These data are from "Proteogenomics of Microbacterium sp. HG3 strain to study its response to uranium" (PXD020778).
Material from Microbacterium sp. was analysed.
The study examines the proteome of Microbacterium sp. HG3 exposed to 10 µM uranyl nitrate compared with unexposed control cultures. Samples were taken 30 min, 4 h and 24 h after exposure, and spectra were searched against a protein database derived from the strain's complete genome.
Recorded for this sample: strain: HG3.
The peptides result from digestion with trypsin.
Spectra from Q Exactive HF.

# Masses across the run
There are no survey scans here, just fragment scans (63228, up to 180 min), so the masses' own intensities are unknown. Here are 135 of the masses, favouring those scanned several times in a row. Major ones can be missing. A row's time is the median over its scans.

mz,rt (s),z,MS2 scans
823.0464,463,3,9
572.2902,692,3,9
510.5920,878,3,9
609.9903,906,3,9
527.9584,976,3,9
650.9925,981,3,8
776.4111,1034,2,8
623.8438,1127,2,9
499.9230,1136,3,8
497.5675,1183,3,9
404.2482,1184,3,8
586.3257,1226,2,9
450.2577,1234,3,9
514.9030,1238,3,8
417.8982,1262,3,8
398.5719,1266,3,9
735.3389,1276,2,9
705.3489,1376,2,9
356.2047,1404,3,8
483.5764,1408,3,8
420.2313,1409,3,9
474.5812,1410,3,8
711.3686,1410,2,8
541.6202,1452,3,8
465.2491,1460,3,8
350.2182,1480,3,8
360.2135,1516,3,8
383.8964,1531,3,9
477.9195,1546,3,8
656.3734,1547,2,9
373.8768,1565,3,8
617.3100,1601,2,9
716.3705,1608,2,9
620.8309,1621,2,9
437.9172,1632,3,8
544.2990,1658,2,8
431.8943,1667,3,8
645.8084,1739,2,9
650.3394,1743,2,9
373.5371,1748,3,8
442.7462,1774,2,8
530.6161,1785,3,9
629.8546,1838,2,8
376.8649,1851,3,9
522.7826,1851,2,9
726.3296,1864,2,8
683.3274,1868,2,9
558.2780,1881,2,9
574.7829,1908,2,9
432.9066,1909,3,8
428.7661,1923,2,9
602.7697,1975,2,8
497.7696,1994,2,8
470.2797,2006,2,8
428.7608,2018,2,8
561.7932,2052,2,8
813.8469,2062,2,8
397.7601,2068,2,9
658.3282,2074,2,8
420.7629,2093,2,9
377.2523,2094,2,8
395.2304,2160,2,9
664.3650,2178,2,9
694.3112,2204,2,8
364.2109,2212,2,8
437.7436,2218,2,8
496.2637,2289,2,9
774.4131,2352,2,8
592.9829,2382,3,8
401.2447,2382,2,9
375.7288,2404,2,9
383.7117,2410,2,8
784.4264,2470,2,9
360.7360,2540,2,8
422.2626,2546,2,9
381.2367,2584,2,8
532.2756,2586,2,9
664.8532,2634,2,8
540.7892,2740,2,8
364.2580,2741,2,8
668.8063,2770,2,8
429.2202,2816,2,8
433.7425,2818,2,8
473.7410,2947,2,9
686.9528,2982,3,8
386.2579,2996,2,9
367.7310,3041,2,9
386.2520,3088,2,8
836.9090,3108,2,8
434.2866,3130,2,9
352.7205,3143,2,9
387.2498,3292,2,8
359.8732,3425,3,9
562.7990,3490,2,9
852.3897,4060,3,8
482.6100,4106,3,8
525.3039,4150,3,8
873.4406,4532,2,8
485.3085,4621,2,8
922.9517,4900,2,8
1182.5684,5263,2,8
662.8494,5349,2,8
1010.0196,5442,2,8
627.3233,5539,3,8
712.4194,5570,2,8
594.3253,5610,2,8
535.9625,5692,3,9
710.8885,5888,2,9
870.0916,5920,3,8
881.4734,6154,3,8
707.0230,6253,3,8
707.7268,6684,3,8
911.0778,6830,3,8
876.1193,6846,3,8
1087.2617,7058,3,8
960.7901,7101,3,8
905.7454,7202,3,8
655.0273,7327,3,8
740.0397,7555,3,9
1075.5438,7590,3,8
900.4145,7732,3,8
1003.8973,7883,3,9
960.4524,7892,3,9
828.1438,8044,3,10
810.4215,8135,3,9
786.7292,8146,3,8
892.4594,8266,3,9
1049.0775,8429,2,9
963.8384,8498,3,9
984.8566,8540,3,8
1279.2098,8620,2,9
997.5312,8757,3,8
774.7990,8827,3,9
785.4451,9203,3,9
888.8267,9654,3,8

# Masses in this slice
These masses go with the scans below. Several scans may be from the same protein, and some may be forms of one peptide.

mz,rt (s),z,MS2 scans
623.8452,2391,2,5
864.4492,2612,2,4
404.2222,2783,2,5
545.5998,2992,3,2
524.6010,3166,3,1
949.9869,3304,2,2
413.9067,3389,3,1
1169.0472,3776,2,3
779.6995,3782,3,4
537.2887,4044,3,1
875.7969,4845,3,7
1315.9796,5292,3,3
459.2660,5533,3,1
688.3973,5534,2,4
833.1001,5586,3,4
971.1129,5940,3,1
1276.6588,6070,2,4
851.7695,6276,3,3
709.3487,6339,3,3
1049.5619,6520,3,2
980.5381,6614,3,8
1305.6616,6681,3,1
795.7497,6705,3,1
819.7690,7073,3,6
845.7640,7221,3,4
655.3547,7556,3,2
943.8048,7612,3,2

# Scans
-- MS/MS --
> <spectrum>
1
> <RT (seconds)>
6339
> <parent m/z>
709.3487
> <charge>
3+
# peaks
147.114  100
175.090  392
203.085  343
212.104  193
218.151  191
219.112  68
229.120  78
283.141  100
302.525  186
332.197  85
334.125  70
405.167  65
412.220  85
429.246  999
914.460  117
Candidate sequences: {"AMMAFLVDAYVEEQVPNAK": "fairly high, 90%"}
Peaks accounted for: 429.25: y4, 175.09: a2, 203.09: b2, 212.10: int PN, 218.15: y2, 914.46: y8, 283.14: int PNA, 147.11: y1, 332.20: y3, 412.22: y4-NH3, 229.12: int VE, 334.13: b3, 219.11: int AF, 405.17: b4

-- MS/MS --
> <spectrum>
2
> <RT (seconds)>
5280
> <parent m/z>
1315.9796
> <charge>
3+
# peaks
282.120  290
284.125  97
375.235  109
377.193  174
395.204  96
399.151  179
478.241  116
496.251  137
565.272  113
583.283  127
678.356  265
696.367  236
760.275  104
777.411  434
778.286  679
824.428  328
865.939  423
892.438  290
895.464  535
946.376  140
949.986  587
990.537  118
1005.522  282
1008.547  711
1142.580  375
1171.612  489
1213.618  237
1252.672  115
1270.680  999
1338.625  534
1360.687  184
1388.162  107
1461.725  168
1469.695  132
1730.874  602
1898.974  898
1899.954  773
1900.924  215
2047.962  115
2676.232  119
Candidate sequences: {"GHSITSLQAIYVPADDYTDPAPATTFAHLDATTELSR": "high, 99%"}
Source protein: F0F1 ATP synthase subunit beta (atpD, A0ACD4B2A3, Microbacterium maritypicum)
Peaks accounted for: 1270.68: b12, 1898.97: y18, 1008.55: b10, 1730.87: y16, 949.99: y18^2, 895.46: b9, 1338.63: y25^2, 1171.61: b11, 777.41: y7, 865.94: y16^2, 1142.58: y10, 824.43: b8, 892.44: y8, 282.12: b3, 1005.52: y9, 678.36: b7-H2O, 1213.62: y11, 696.37: b7, 1360.69: y12, 399.15: int PADD, 377.19: b4-H2O, 1461.73: y13, 496.25: b5, 1469.70: y27^2, 583.28: b6, 2676.23: y25, 990.54: b10-H2O, 478.24: b5-H2O, 2047.96: b19, 1252.67: b12-H2O, 565.27: b6-H2O, 375.24: y3, 1388.16: y26^2, 284.13: int PAD, 395.20: b4

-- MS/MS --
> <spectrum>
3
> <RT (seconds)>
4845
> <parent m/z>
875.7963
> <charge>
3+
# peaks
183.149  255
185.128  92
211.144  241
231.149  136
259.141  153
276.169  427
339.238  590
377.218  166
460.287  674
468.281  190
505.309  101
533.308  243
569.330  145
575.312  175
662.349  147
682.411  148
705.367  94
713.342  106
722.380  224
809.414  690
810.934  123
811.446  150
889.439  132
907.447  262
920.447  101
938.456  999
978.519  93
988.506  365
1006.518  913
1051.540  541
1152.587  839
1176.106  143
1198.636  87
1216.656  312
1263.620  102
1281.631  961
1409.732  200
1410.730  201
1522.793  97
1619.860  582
Candidate sequences: {"KFTGVEGSTVPLKETIESFDAITR": "high, 99%"}
Source protein: F0F1 ATP synthase subunit beta (atpD, A0ACD4B2A3, Microbacterium maritypicum)
Peaks accounted for: 938.46: y8, 1281.63: y11, 1006.52: b10, 1152.59: y10, 809.41: y7, 460.29: y4, 339.24: int PLK, 1619.86: y14, 1051.54: y9, 276.17: b2, 988.51: b10-H2O, 1216.66: b12, 907.45: b9, 183.15: int PL-CO, 533.31: b5, 211.14: int PL, 722.38: y6, 1410.73: y12 isotope, 1409.73: y12, 468.28: int PLKE, 575.31: y5, 377.22: b3, 259.14: b2-NH3, 682.41: int PLKETI, 662.35: b6, 569.33: int PLKET, 889.44: b9-H2O, 1263.62: y11-H2O, 920.45: y8-H2O, 505.31: a5, 705.37: y12^2, 978.52: a10, 185.13: int AI, 1198.64: b12-H2O

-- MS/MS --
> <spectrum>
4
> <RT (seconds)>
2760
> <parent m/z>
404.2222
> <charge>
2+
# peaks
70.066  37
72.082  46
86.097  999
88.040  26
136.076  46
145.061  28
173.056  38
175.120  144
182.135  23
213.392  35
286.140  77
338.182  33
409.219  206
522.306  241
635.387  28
Candidate sequences: {"DGLLAYR": "high, 99%"}
Peaks accounted for: 86.10: L/I immonium, 522.31: y4, 409.22: y3, 175.12: y1, 286.14: b3, 136.08: Y immonium, 173.06: b2, 338.18: y2, 145.06: a2, 635.39: y5, 88.04: a1

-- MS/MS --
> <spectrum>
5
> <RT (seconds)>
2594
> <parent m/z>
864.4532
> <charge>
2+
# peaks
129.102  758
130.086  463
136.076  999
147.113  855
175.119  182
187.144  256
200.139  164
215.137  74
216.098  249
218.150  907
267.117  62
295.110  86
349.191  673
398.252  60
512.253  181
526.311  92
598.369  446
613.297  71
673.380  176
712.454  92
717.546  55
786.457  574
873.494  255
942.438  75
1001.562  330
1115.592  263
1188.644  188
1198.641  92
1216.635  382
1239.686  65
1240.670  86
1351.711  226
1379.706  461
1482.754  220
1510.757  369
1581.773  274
Candidate sequences: {"RIQQFLSQNTYMAK": "high, 99%"}
Source protein: F0F1 ATP synthase subunit beta (atpD, A0ACD4B2A3, Microbacterium maritypicum)
Peaks accounted for: 136.08: Y immonium, 218.15: y2, 147.11: y1, 129.10: y1-H2O, 349.19: y3, 786.46: b6, 130.09: y1-NH3, 1379.71: b11, 1216.64: b10, 1510.76: b12, 1001.56: b8, 1581.77: b13, 1115.59: b9, 873.49: b7, 216.10: int SQ, 1351.71: a11, 1482.75: a12, 1188.64: a10, 512.25: y4, 673.38: b5, 200.14: y2-H2O, 526.31: b4, 1198.64: b10-H2O, 295.11: int YM, 942.44: y8, 613.30: y5, 267.12: int YM-CO, 398.25: b3

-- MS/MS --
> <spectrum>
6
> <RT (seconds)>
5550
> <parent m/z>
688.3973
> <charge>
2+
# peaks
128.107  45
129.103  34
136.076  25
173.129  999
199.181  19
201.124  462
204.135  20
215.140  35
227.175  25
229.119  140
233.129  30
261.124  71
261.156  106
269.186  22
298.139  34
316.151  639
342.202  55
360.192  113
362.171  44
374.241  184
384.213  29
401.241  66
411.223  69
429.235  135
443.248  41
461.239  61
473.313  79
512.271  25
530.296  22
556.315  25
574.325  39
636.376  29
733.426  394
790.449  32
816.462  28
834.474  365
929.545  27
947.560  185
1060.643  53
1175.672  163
Candidate sequences: {"SIDLLTPYVLGGK": "high, 99%"}
Source protein: F0F1 ATP synthase subunit beta (atpD, A0ACD4B2A3, Microbacterium maritypicum)
Peaks accounted for: 173.13: a2, 316.15: b3, 201.12: b2, 733.43: y7, 834.47: y8, 947.56: y9, 374.24: y4, 1175.67: y11, 229.12: int ID, 429.24: b4, 360.19: int PYV, 261.16: y3, 473.31: y5, 261.12: int PY, 411.22: b4-H2O, 401.24: a4, 461.24: int TPYV, 342.20: int IDL, 1060.64: y10, 362.17: int TPY, 443.25: int DLLT, 215.14: int LT, 129.10: y1-H2O, 298.14: b3-H2O, 233.13: int PY-CO, 636.38: y6, 816.46: y8-H2O, 929.55: y9-H2O, 136.08: Y immonium, 227.18: int LL, 530.30: int PYVLG, 204.14: y2, 199.18: int LL-CO

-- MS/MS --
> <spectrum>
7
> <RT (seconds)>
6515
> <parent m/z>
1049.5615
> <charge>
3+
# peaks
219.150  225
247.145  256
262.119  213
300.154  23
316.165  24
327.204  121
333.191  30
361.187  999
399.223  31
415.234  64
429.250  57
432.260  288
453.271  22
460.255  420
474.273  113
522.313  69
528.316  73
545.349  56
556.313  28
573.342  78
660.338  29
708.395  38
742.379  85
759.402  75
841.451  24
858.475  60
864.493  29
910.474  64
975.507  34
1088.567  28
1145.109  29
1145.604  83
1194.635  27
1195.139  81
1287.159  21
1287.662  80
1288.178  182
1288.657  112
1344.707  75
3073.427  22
Candidate sequences: {"VFNVIGEVLNLEPGETIEVTERWPIHR": "fairly high, 90%"}
Source protein: F0F1 ATP synthase subunit beta (atpD, A0ACD4B2A3, Microbacterium maritypicum)
Peaks accounted for: 361.19: b3, 460.26: b4, 432.26: a4, 247.15: b2, 219.15: a2, 262.12: int FN, 327.20: int NVI, 474.27: int FNVI, 742.38: b7-NH3, 1287.66: y22^2, 573.34: b5, 759.40: b7, 522.31: y4, 910.47: y15^2, 858.48: b8, 708.40: y5, 399.22: int VIGE, 333.19: a3, 864.49: y6, 1145.11: y19^2, 1088.57: y18^2, 556.31: b5-NH3, 1194.64: y20^2, 841.45: b8-NH3, 300.15: int IGE

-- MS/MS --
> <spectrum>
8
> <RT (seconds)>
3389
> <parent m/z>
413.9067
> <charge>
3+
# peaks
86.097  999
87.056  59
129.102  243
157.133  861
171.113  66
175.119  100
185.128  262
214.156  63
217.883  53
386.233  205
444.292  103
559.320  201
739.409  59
Candidate sequences: {"AIALNPTDGIVR": "fairly high, 90%"}
Source protein: F0F1 ATP synthase subunit beta (atpD, A0ACD4B2A3, Microbacterium maritypicum)
Peaks accounted for: 86.10: L/I immonium, 157.13: a2, 185.13: b2, 559.32: y5, 444.29: y4, 175.12: y1, 171.11: int GI, 739.41: y7-H2O, 87.06: N immonium

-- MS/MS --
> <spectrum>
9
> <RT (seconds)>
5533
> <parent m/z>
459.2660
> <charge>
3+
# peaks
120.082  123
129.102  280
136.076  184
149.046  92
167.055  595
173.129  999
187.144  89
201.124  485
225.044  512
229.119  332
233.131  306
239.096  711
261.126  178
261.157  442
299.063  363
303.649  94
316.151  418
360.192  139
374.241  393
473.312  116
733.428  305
Same neutral mass as scan 6, in a different charge state and at about the same time. Shared peaks include scan 6's b2, b3, y3, y4, y5 and y7.
Candidate sequences: {"SIDLLTPYVLGGK": "high, 99%"}
Source protein: F0F1 ATP synthase subunit beta (atpD, A0ACD4B2A3, Microbacterium maritypicum)
Peaks accounted for: 173.13: a2, 201.12: b2, 261.16: y3, 316.15: b3, 374.24: y4, 229.12: int ID, 233.13: int PY-CO, 733.43: y7, 129.10: y1-H2O, 136.08: Y immonium, 261.13: int PY, 360.19: int PYV, 473.31: y5

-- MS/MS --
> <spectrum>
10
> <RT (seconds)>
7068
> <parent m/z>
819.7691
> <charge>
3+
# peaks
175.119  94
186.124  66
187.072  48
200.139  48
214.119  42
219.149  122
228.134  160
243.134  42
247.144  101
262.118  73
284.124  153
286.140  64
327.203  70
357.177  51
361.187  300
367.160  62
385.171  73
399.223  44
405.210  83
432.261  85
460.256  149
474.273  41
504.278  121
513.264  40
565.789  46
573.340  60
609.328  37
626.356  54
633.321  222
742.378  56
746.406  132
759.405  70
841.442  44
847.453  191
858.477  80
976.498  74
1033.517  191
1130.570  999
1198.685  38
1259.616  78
Relative to scan 7, the neutral mass is about 689.38 Da lighter. Recurring here: scan 7's b2, b3, b4, b5, b7 and b8. Shifted by that mass, divided by the ion's charge: scan 7's y6 to 175.12 (y1 here), y15^2 to 565.79 (y10^2 here).
Candidate sequences: {"VFNVIGEVLNLEPGETIEVTER": "high, 99%"}
Source protein: F0F1 ATP synthase subunit beta (atpD, A0ACD4B2A3, Microbacterium maritypicum)
Peaks accounted for: 1130.57: y10, 361.19: b3, 633.32: y5, 847.45: y7, 1033.52: y9, 228.13: int LN, 284.12: int EPG, 460.26: b4, 746.41: y6, 219.15: a2, 504.28: y4, 247.14: b2, 175.12: y1, 432.26: a4, 405.21: y3, 858.48: b8, 1259.62: y11, 976.50: y8, 262.12: int FN, 385.17: int PGET, 327.20: int NVI, 759.41: b7, 186.12: int NV-CO, 286.14: int GEV, 573.34: b5, 742.38: b7-NH3, 357.18: int NLE, 200.14: int LN-CO, 187.07: int GE, 565.79: y10^2, 841.44: b8-NH3, 399.22: int VIGE, 243.13: int LE, 214.12: int NV, 474.27: int FNVI, 1198.69: b11

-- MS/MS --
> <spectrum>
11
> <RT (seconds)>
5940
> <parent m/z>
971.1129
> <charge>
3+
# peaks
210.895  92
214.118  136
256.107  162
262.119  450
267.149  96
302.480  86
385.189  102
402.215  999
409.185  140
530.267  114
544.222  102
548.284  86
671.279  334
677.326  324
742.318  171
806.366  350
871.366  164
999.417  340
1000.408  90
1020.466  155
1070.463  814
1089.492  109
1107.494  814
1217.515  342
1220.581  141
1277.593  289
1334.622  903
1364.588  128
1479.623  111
Candidate sequences: {"GDFDHVAEQAFFNVGGISDVEEQW[+15.9949]AK": "medium, 70%"}
Source protein: F0F1 ATP synthase subunit beta (atpD, A0ACD4B2A3, Microbacterium maritypicum), if the peptide is right
Peaks accounted for: 402.22: y3-H2O, 1334.62: y12, 1107.49: y9, 1070.46: b10, 262.12: int FN, 806.37: y6, 1217.52: b11, 999.42: b9, 671.28: b6, 677.33: y5, 1277.59: y11, 742.32: b7, 871.37: b8, 1020.47: y8, 1220.58: y10, 409.19: int FFN, 214.12: int NV, 1364.59: b12, 1089.49: y9-H2O, 548.28: y4

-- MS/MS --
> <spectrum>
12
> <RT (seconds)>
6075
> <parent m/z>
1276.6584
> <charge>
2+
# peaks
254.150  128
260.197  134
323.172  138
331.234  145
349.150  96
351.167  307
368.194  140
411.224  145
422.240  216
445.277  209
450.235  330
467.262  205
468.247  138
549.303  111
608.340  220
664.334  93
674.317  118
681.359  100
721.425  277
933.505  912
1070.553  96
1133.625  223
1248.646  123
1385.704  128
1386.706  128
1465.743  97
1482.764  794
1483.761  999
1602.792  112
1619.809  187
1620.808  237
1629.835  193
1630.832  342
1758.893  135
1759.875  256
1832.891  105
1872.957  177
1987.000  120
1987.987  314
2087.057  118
Candidate sequences: {"VNGPVVDIEFPHDSIPDIYNALK": "high, 98%"}
Source protein: F0F1 ATP synthase subunit beta (atpD, A0ACD4B2A3, Microbacterium maritypicum)
Peaks accounted for: 1483.76: y13 isotope, 933.51: y8, 1482.76: y13, 1630.83: y14 isotope, 450.24: b5-NH3, 351.17: b4-NH3, 721.43: y6, 1620.81: b15 isotope, 1133.63: y10, 608.34: y5, 445.28: y4, 467.26: b5, 1629.84: y14, 1619.81: b15, 331.23: y3, 411.22: int PVVD, 368.19: b4, 260.20: y2, 254.15: int GPV, 1385.70: y12, 1386.71: y12 isotope, 1248.65: y11, 1987.00: y17, 674.32: int PDIYNA, 1602.79: b15-NH3, 549.30: b6-NH3, 681.36: b7, 1465.74: y13-NH3, 1070.55: b10, 349.15: int YNA, 664.33: b7-NH3

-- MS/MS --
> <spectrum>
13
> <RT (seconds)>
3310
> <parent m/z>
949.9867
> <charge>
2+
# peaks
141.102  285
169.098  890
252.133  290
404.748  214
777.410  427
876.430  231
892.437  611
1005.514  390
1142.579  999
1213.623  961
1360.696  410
Compared with scan 2, the neutral mass is about 2046.96 Da lighter. The peaks in common include that scan's y7, y8, y9, y10, y11 and y12.
Candidate sequences: {"PAPATTFAHLDATTELSR": "fairly high, 90%"}
Source protein: F0F1 ATP synthase subunit beta (atpD, A0ACD4B2A3, Microbacterium maritypicum)
Peaks accounted for: 1142.58: y10, 1213.62: y11, 169.10: b2, 892.44: y8, 777.41: y7, 1360.70: y12, 1005.51: y9, 141.10: a2, 876.43: b9-H2O

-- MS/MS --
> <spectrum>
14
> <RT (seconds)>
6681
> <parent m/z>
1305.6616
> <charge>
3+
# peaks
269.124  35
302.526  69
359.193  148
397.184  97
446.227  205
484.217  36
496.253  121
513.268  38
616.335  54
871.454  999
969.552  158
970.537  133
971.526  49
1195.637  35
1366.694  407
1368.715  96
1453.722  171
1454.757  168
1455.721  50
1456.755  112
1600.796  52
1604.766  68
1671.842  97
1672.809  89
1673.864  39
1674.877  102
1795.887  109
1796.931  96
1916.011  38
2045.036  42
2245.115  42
Candidate sequences: {"VGTLTLNRNPENFFAQIEQAAFSPGNQVPGTGISPDK": "fairly high, 90%"}
Peaks accounted for: 871.45: y9, 1366.69: y14, 446.23: y4, 1453.72: y15, 969.55: b9, 359.19: y3, 970.54: y10, 496.25: int PGNQV, 1456.76: b13, 1674.88: b15, 1671.84: y17, 397.18: int PGNQ, 616.34: y6, 1600.80: y16, 2045.04: b18, 1916.01: b17, 513.27: int PGTGIS, 269.12: int PGN, 1195.64: b11

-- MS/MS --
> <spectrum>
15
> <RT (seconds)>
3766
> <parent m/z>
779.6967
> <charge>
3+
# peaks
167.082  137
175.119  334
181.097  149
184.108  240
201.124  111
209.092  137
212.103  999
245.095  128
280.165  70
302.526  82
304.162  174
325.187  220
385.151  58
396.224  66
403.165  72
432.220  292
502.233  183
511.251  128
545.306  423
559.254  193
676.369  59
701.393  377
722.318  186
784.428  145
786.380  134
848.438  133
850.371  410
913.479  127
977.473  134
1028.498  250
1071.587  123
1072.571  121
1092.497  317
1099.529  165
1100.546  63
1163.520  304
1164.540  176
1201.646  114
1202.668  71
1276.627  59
Candidate sequences: {"M[+15.9949]PSAVGYQPNLADEM[+15.9949]GVLQER": "high, 99%"}
Source protein: F0F1 ATP synthase subunit beta (atpD, A0ACD4B2A3, Microbacterium maritypicum)
Peaks accounted for: 212.10: int PN, 545.31: y4, 850.37: b8, 701.39: y6, 175.12: y1, 1092.50: y9, 432.22: y3, 1028.50: y9-CH4SO, 184.11: int PN-CO, 325.19: int PNL, 559.25: b6, 722.32: b7, 502.23: b5, 304.16: y2, 181.10: b2-CH4SO, 784.43: y7-CH4SO, 977.47: y8, 786.38: b8-CH4SO, 245.10: b2, 511.25: int PNLAD, 913.48: y8-CH4SO, 403.17: b4, 396.22: int PNLA, 1276.63: y11, 385.15: b4-H2O

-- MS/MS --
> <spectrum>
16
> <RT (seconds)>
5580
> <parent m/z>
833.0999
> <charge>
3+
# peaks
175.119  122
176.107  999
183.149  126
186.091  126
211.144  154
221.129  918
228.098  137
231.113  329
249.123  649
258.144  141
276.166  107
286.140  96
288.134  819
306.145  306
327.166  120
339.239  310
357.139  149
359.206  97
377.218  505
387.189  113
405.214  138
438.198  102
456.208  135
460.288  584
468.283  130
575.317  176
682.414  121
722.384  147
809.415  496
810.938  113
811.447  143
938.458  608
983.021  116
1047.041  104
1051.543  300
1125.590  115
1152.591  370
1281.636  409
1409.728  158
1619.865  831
Compared with scan 3, this peptide measures about 128.09 Da lighter. The peaks in common include scan 3's y6, y7, y8, y9, y10, y11, y12 and y14. Moved by the same mass: that scan's b3 to 249.12 (b2 here), b5 to 405.21 (b4 here).
Candidate sequences: {"FTGVEGSTVPLKETIESFDAITR": "high, 99%"}
Source protein: F0F1 ATP synthase subunit beta (atpD, A0ACD4B2A3, Microbacterium maritypicum)
Peaks accounted for: 221.13: a2, 1619.87: y14, 288.13: b3-H2O, 249.12: b2, 938.46: y8, 460.29: y4, 377.22: a4, 809.42: y7, 1281.64: y11, 1152.59: y10, 231.11: b2-H2O, 339.24: int PLK, 306.15: b3, 1051.54: y9, 575.32: y5, 1409.73: y12, 211.14: int PL, 722.38: y6, 258.14: int KE, 405.21: b4, 468.28: int PLKE, 183.15: int PL-CO, 175.12: y1, 682.41: int PLKETI, 387.19: int TGVE, 276.17: y2, 1047.04: y19^2, 286.14: int GVE

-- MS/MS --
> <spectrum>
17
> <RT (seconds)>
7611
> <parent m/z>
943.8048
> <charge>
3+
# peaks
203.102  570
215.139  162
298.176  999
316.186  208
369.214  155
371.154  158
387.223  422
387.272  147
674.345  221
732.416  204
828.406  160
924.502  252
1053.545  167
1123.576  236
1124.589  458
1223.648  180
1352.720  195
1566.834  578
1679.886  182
Candidate sequences: {"TTIAMGEESTEITLEVAQ[+0.9840]HLGDDLVR": "medium, 80%", "TTIAMGEESTEITLEVAQHLGDDLVR via the M+1 peak": "very low, 10%"}
Source protein: F0F1 ATP synthase subunit beta (atpD, A0ACD4B2A3, Microbacterium maritypicum)
Peaks accounted for, taking the likeliest candidate: 298.18: b3-H2O, 1566.83: y14, 203.10: b2, 1124.59: y10, 387.22: b4, 924.50: y8, 674.35: y6, 316.19: b3, 1679.89: y15, 1223.65: y11, 1053.55: y9, 215.14: int TI, 369.21: b4-H2O, 387.27: y3

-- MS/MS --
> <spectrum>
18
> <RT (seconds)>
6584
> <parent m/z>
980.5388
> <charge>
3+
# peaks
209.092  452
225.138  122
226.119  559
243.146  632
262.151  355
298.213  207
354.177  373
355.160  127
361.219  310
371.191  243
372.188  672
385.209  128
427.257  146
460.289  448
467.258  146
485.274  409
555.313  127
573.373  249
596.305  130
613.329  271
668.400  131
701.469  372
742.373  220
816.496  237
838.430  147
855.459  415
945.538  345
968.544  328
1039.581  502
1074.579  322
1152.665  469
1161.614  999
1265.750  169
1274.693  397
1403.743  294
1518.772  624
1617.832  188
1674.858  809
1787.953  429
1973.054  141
Candidate sequences: {"NKELQEIIAILGVDELSEEDKIVVSR": "high, 99%"}
Source protein: F0F1 ATP synthase subunit beta (atpD, A0ACD4B2A3, Microbacterium maritypicum)
Peaks accounted for: 1161.61: y10, 1674.86: y15, 372.19: b3, 243.15: b2, 1518.77: y13, 226.12: b2-NH3, 1039.58: b9, 1152.67: b10, 460.29: y4, 1787.95: y16, 855.46: b7, 485.27: b4, 1274.69: y11, 354.18: b3-H2O, 701.47: y6, 262.15: y2, 945.54: y8, 968.54: b8, 1074.58: y9, 361.22: y3, 1403.74: y12, 613.33: b5, 573.37: y5, 371.19: int ELQ, 816.50: y7, 742.37: b6, 298.21: int IIA, 1617.83: y14, 1265.75: b11, 838.43: b7-NH3, 467.26: b4-H2O, 427.26: int EIIA, 596.31: b5-NH3, 385.21: int LGVD, 355.16: b3-NH3, 225.14: b2-H2O

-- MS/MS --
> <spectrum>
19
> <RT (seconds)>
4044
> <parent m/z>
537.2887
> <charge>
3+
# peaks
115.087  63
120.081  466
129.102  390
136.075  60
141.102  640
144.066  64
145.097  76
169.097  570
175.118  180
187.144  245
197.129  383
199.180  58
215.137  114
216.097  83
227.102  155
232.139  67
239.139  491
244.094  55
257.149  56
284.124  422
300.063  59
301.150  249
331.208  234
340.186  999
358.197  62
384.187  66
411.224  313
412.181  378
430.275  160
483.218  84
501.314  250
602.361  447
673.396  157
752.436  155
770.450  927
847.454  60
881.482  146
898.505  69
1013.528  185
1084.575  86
Candidate sequences: {"[+42.0106]-TLTAPADQPATAVVGR": "high, 99%"}
Source protein: F0F1 ATP synthase subunit beta (atpD, A0ACD4B2A3, Microbacterium maritypicum)
Peaks accounted for: 340.19: b3-H2O, 770.45: y8, 141.10: int AP-CO, 169.10: int AP, 239.14: b2-H2O, 602.36: y6, 284.12: int PAD, 197.13: int LT-H2O, 412.18: int PADQ, 411.22: b4-H2O, 501.31: y5, 187.14: int LT-CO, 331.21: y3, 1013.53: y10, 175.12: y1, 430.28: y4, 673.40: y7, 752.44: y8-H2O, 881.48: y9-NH3, 215.14: int LT, 1084.58: y11, 216.10: int DQ-CO, 898.51: y9, 232.14: y2, 144.07: b1, 358.20: b3, 257.15: b2, 244.09: int DQ

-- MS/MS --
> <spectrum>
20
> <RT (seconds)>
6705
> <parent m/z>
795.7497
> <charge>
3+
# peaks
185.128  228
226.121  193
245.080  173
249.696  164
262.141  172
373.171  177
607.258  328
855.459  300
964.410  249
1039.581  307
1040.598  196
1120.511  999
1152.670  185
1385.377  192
Against scan 18, the neutral mass is about 554.37 Da lighter. Recurring here: scan 18's b7, b9 and b10. Moved by the same mass: that scan's y10 to 607.26 (y5 here), y13 to 964.41 (y8 here), y15 to 1120.51 (y10 here).
Candidate sequences: {"NKELQEIIAILGVDELSEEDK": "fairly high, 90%"}
Source protein: F0F1 ATP synthase subunit beta (atpD, A0ACD4B2A3, Microbacterium maritypicum)
Peaks accounted for: 1120.51: y10, 607.26: y5, 1039.58: b9, 855.46: b7, 964.41: y8, 185.13: int IA, 226.12: b2-NH3, 1152.67: b10, 373.17: y3-H2O, 262.14: y2

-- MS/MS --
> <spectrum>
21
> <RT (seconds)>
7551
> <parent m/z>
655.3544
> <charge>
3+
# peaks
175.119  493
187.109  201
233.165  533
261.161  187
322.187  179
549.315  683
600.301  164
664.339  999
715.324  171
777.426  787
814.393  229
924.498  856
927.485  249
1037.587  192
Candidate sequences: {"DVQKQ[+0.9840]DVLLFIDNIFR": "low, 55%", "DVQ[+0.9840]KQDVLLFIDNIFR": "low, 40%"}
Source protein: F0F1 ATP synthase subunit beta (atpD, A0ACD4B2A3, Microbacterium maritypicum)
Peaks accounted for, taking the likeliest candidate: 664.34: y5, 924.50: y7, 777.43: y6, 549.32: y4, 233.17: int LF-CO, 175.12: y1, 927.49: b8, 814.39: b7, 187.11: a2, 1037.59: y8, 261.16: int LF, 322.19: y2, 715.32: b6, 600.30: b5

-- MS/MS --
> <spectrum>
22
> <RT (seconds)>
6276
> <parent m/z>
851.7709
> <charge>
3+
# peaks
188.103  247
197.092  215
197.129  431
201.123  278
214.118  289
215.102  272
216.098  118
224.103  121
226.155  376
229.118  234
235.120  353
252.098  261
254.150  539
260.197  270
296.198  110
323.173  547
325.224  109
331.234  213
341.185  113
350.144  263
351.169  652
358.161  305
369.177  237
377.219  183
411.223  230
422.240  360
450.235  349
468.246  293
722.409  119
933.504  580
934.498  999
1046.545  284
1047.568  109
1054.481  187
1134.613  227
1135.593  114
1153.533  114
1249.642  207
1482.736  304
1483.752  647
Against scan 12, this peptide measures about 0.99 Da heavier. The peaks in common include scan 12's y2 and y3. Shifted by that mass: scan 12's y6 to 722.41, y8 to 934.50, y10 to 1134.61, y11 to 1249.64, y13 to 1483.75.
Candidate sequences: {"VNGPVVDIEFPHDSIPDIYN[+0.9840]ALK": "fairly high, 85%"}
Source protein: F0F1 ATP synthase subunit beta (atpD, A0ACD4B2A3, Microbacterium maritypicum)
Peaks accounted for: 934.50: y8, 351.17: b4-NH3, 1483.75: y13, 254.15: int GPV, 450.24: b5-NH3, 358.16: int DIE, 214.12: b2, 260.20: y2, 350.14: int PHD, 411.22: int PVVD, 1134.61: y10, 197.09: b2-NH3, 331.23: y3, 1249.64: y11, 722.41: y6, 296.20: int PVV, 1047.57: y9

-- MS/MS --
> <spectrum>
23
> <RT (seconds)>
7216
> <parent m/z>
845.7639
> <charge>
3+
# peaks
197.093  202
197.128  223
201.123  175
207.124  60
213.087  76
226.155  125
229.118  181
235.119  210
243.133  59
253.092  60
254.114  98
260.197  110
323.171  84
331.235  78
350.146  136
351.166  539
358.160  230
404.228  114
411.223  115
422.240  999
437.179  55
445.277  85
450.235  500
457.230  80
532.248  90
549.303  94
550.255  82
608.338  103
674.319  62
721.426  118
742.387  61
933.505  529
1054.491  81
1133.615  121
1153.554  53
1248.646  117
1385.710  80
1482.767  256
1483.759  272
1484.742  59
Relative to scan 12, this peptide measures about 17.03 Da lighter. Recurring here: that scan's y4, y5, y6, y8, y10, y11, y12 and y13. Moved by the same mass: scan 12's b4 to 351.17, b5 to 450.24.
Candidate sequences: {"VN[-17.0265]GPVVDIEFPHDSIPDIYNALK": "medium, 75%"}
Source protein: F0F1 ATP synthase subunit beta (atpD, A0ACD4B2A3, Microbacterium maritypicum), if the peptide is right
Peaks accounted for: 422.24: a5, 351.17: b4, 933.51: y8, 450.24: b5, 1483.76: y13 isotope, 1482.77: y13, 358.16: int DIE, 197.13: int PV, 235.12: int PH, 197.09: b2, 229.12: int DI, 201.12: int SI, 350.15: int PHD, 1133.62: y10, 721.43: y6, 1248.65: y11, 411.22: int PVVD, 260.20: y2, 608.34: y5, 254.11: b3, 549.30: b6, 445.28: y4, 323.17: a4, 1385.71: y12, 457.23: int VDIE, 331.24: y3, 213.09: int PD, 674.32: int PDIYNA, 253.09: int HD, 207.12: int PH-CO, 243.13: int IE, 437.18: int PHDS

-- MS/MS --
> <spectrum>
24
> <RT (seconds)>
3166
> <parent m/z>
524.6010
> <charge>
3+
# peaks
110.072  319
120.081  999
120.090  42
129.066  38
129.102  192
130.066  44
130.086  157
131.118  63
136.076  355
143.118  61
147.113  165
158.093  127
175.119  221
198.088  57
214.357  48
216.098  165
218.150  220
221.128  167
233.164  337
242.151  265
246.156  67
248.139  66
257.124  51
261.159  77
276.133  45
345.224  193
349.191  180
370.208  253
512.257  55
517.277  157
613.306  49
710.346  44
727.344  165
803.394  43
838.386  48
Compared with scan 5, this peptide measures about 156.11 Da lighter. Recurring here: scan 5's y1, y2, y3, y4 and y5. Moved by the same mass: scan 5's b4 to 370.21 (b3 here), b5 to 517.28 (b4 here).
Candidate sequences: {"IQQFLSQNTYMAK": "high, 99%"}
Source protein: F0F1 ATP synthase subunit beta (atpD, A0ACD4B2A3, Microbacterium maritypicum)
Peaks accounted for: 120.08: F immonium, 136.08: Y immonium, 233.16: int FL-CO, 242.15: b2, 370.21: b3, 218.15: y2, 129.10: y1-H2O, 349.19: y3, 727.34: y6, 216.10: int SQ, 147.11: y1, 517.28: b4, 130.09: y1-NH3, 261.16: int FL, 248.14: int QF-CO, 198.09: int SQ-H2O, 512.26: y4, 257.12: int QQ, 613.31: y5, 838.39: y7-NH3, 276.13: int QF

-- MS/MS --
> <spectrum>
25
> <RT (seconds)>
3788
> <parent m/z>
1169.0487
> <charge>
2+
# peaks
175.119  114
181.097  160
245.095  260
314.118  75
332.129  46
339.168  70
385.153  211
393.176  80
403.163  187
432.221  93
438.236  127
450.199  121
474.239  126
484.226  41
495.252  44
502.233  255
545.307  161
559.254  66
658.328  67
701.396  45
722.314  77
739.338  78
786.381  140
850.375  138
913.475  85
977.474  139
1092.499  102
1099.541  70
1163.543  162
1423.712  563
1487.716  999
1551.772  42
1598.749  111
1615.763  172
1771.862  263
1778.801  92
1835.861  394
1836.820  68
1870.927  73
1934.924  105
Same neutral mass as scan 15, at another charge and at about the same time. Recurring here: that scan's b7, b8, y1, y3, y4, y6, y8 and y9.
Candidate sequences: {"M[+15.9949]PSAVGYQPNLADEM[+15.9949]GVLQER": "high, 99%"}
Source protein: F0F1 ATP synthase subunit beta (atpD, A0ACD4B2A3, Microbacterium maritypicum)
Peaks accounted for: 1487.72: y13, 1423.71: y13-CH4SO, 1835.86: y16, 1771.86: y16-CH4SO, 245.10: b2, 502.23: b5, 385.15: b4-H2O, 403.16: b4, 1615.76: y14, 1163.54: y10, 545.31: y4, 181.10: b2-CH4SO, 786.38: b8-CH4SO, 977.47: y8, 850.38: b8, 438.24: b5-CH4SO, 474.24: a5, 175.12: y1, 1598.75: y14-NH3, 1934.92: y17, 1092.50: y9, 432.22: y3, 913.48: y8-CH4SO, 722.31: b7, 314.12: b3-H2O, 1870.93: y17-CH4SO, 1099.54: y10-CH4SO, 339.17: b4-CH4SO, 559.25: b6, 332.13: b3, 701.40: y6, 1551.77: y14-CH4SO, 484.23: b5-H2O

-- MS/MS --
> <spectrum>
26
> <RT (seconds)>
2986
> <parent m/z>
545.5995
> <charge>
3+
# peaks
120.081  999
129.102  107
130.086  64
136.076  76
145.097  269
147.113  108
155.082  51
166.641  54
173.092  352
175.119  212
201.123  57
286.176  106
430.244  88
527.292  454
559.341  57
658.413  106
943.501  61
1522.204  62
Candidate sequences: {"TALVFGQM[+15.9949]DEPPGTR": "fairly high, 90%"}
Source protein: F0F1 ATP synthase subunit beta (atpD, A0ACD4B2A3, Microbacterium maritypicum)
Peaks accounted for: 120.08: F immonium, 527.29: y5, 173.09: b2, 145.10: a2, 175.12: y1, 286.18: b3, 430.24: y4, 155.08: b2-H2O

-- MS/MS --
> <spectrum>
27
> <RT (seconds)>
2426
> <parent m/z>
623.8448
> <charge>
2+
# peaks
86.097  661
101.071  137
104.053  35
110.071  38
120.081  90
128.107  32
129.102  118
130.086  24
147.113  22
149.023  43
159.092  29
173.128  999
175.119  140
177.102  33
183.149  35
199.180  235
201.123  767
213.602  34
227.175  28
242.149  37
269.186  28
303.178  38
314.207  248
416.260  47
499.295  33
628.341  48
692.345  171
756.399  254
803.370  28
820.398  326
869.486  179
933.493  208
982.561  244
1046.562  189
Candidate sequences: {"TVLIQEM[+15.9949]IQR": "high, 99%"}
Source protein: F0F1 ATP synthase subunit beta (atpD, A0ACD4B2A3, Microbacterium maritypicum)
Peaks accounted for: 173.13: a2, 201.12: b2, 86.10: L/I immonium, 820.40: y6, 756.40: y6-CH4SO, 314.21: b3, 982.56: y8-CH4SO, 199.18: int LI-CO, 933.49: y7, 1046.56: y8, 869.49: y7-CH4SO, 692.35: y5, 175.12: y1, 101.07: Q immonium, 628.34: y5-CH4SO, 416.26: y3, 303.18: y2, 242.15: int IQ, 104.05: M immonium, 499.30: y4-CH4SO, 803.37: y6-NH3, 227.18: int LI

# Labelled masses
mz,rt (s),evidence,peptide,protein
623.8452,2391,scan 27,TVLIQEM[+15.9949]IQR,atpD
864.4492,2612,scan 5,RIQQFLSQNTYMAK,atpD
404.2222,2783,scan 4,DGLLAYR,-
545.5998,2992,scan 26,TALVFGQM[+15.9949]DEPPGTR,atpD
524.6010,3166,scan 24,IQQFLSQNTYMAK,atpD
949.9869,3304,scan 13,PAPATTFAHLDATTELSR,atpD
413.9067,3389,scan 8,AIALNPTDGIVR,atpD
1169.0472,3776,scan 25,M[+15.9949]PSAVGYQPNLADEM[+15.9949]GVLQER,atpD
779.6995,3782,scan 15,M[+15.9949]PSAVGYQPNLADEM[+15.9949]GVLQER,atpD
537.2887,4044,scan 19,[+42.0106]-TLTAPADQPATAVVGR,atpD
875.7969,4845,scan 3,KFTGVEGSTVPLKETIESFDAITR,atpD
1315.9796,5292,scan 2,GHSITSLQAIYVPADDYTDPAPATTFAHLDATTELSR,atpD
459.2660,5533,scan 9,SIDLLTPYVLGGK,atpD
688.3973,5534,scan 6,SIDLLTPYVLGGK,atpD
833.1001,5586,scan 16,FTGVEGSTVPLKETIESFDAITR,atpD
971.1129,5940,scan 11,GDFDHVAEQAFFNVGGISDVEEQW[+15.9949]AK (uncertain),"atpD, if the peptide is right"
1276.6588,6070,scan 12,VNGPVVDIEFPHDSIPDIYNALK,atpD
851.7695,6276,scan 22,VNGPVVDIEFPHDSIPDIYN[+0.9840]ALK,atpD
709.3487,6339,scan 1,AMMAFLVDAYVEEQVPNAK,-
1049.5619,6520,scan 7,VFNVIGEVLNLEPGETIEVTERWPIHR,atpD
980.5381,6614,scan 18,NKELQEIIAILGVDELSEEDKIVVSR,atpD
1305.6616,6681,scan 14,VGTLTLNRNPENFFAQIEQAAFSPGNQVPGTGISPDK,-
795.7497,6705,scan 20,NKELQEIIAILGVDELSEEDK,atpD
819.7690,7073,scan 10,VFNVIGEVLNLEPGETIEVTER,atpD
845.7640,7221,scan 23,VN[-17.0265]GPVVDIEFPHDSIPDIYNALK (uncertain),"atpD, if the peptide is right"
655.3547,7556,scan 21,DVQKQ[+0.9840]DVLLFIDNIFR (site uncertain),atpD
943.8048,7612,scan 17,TTIAMGEESTEITLEVAQ[+0.9840]HLGDDLVR (uncertain),atpD

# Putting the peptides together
- Scans 2, 3, 5, 6, 7, 8, 9, 10, 12, 13, 15, 16, 17, 18, 19, 20, 21, 22, 24, 25, 26 and 27: 19 peptides of F0F1 ATP synthase subunit beta (atpD, A0ACD4B2A3, Microbacterium maritypicum). These scans cover residues 2-17, 21-81, 104-130, 151-163, 175-184, 221-235, 251-266, 281-301, 307-343, 387-412 and 415-452 of its 484 residues. Scans 11 and 23 may belong here too.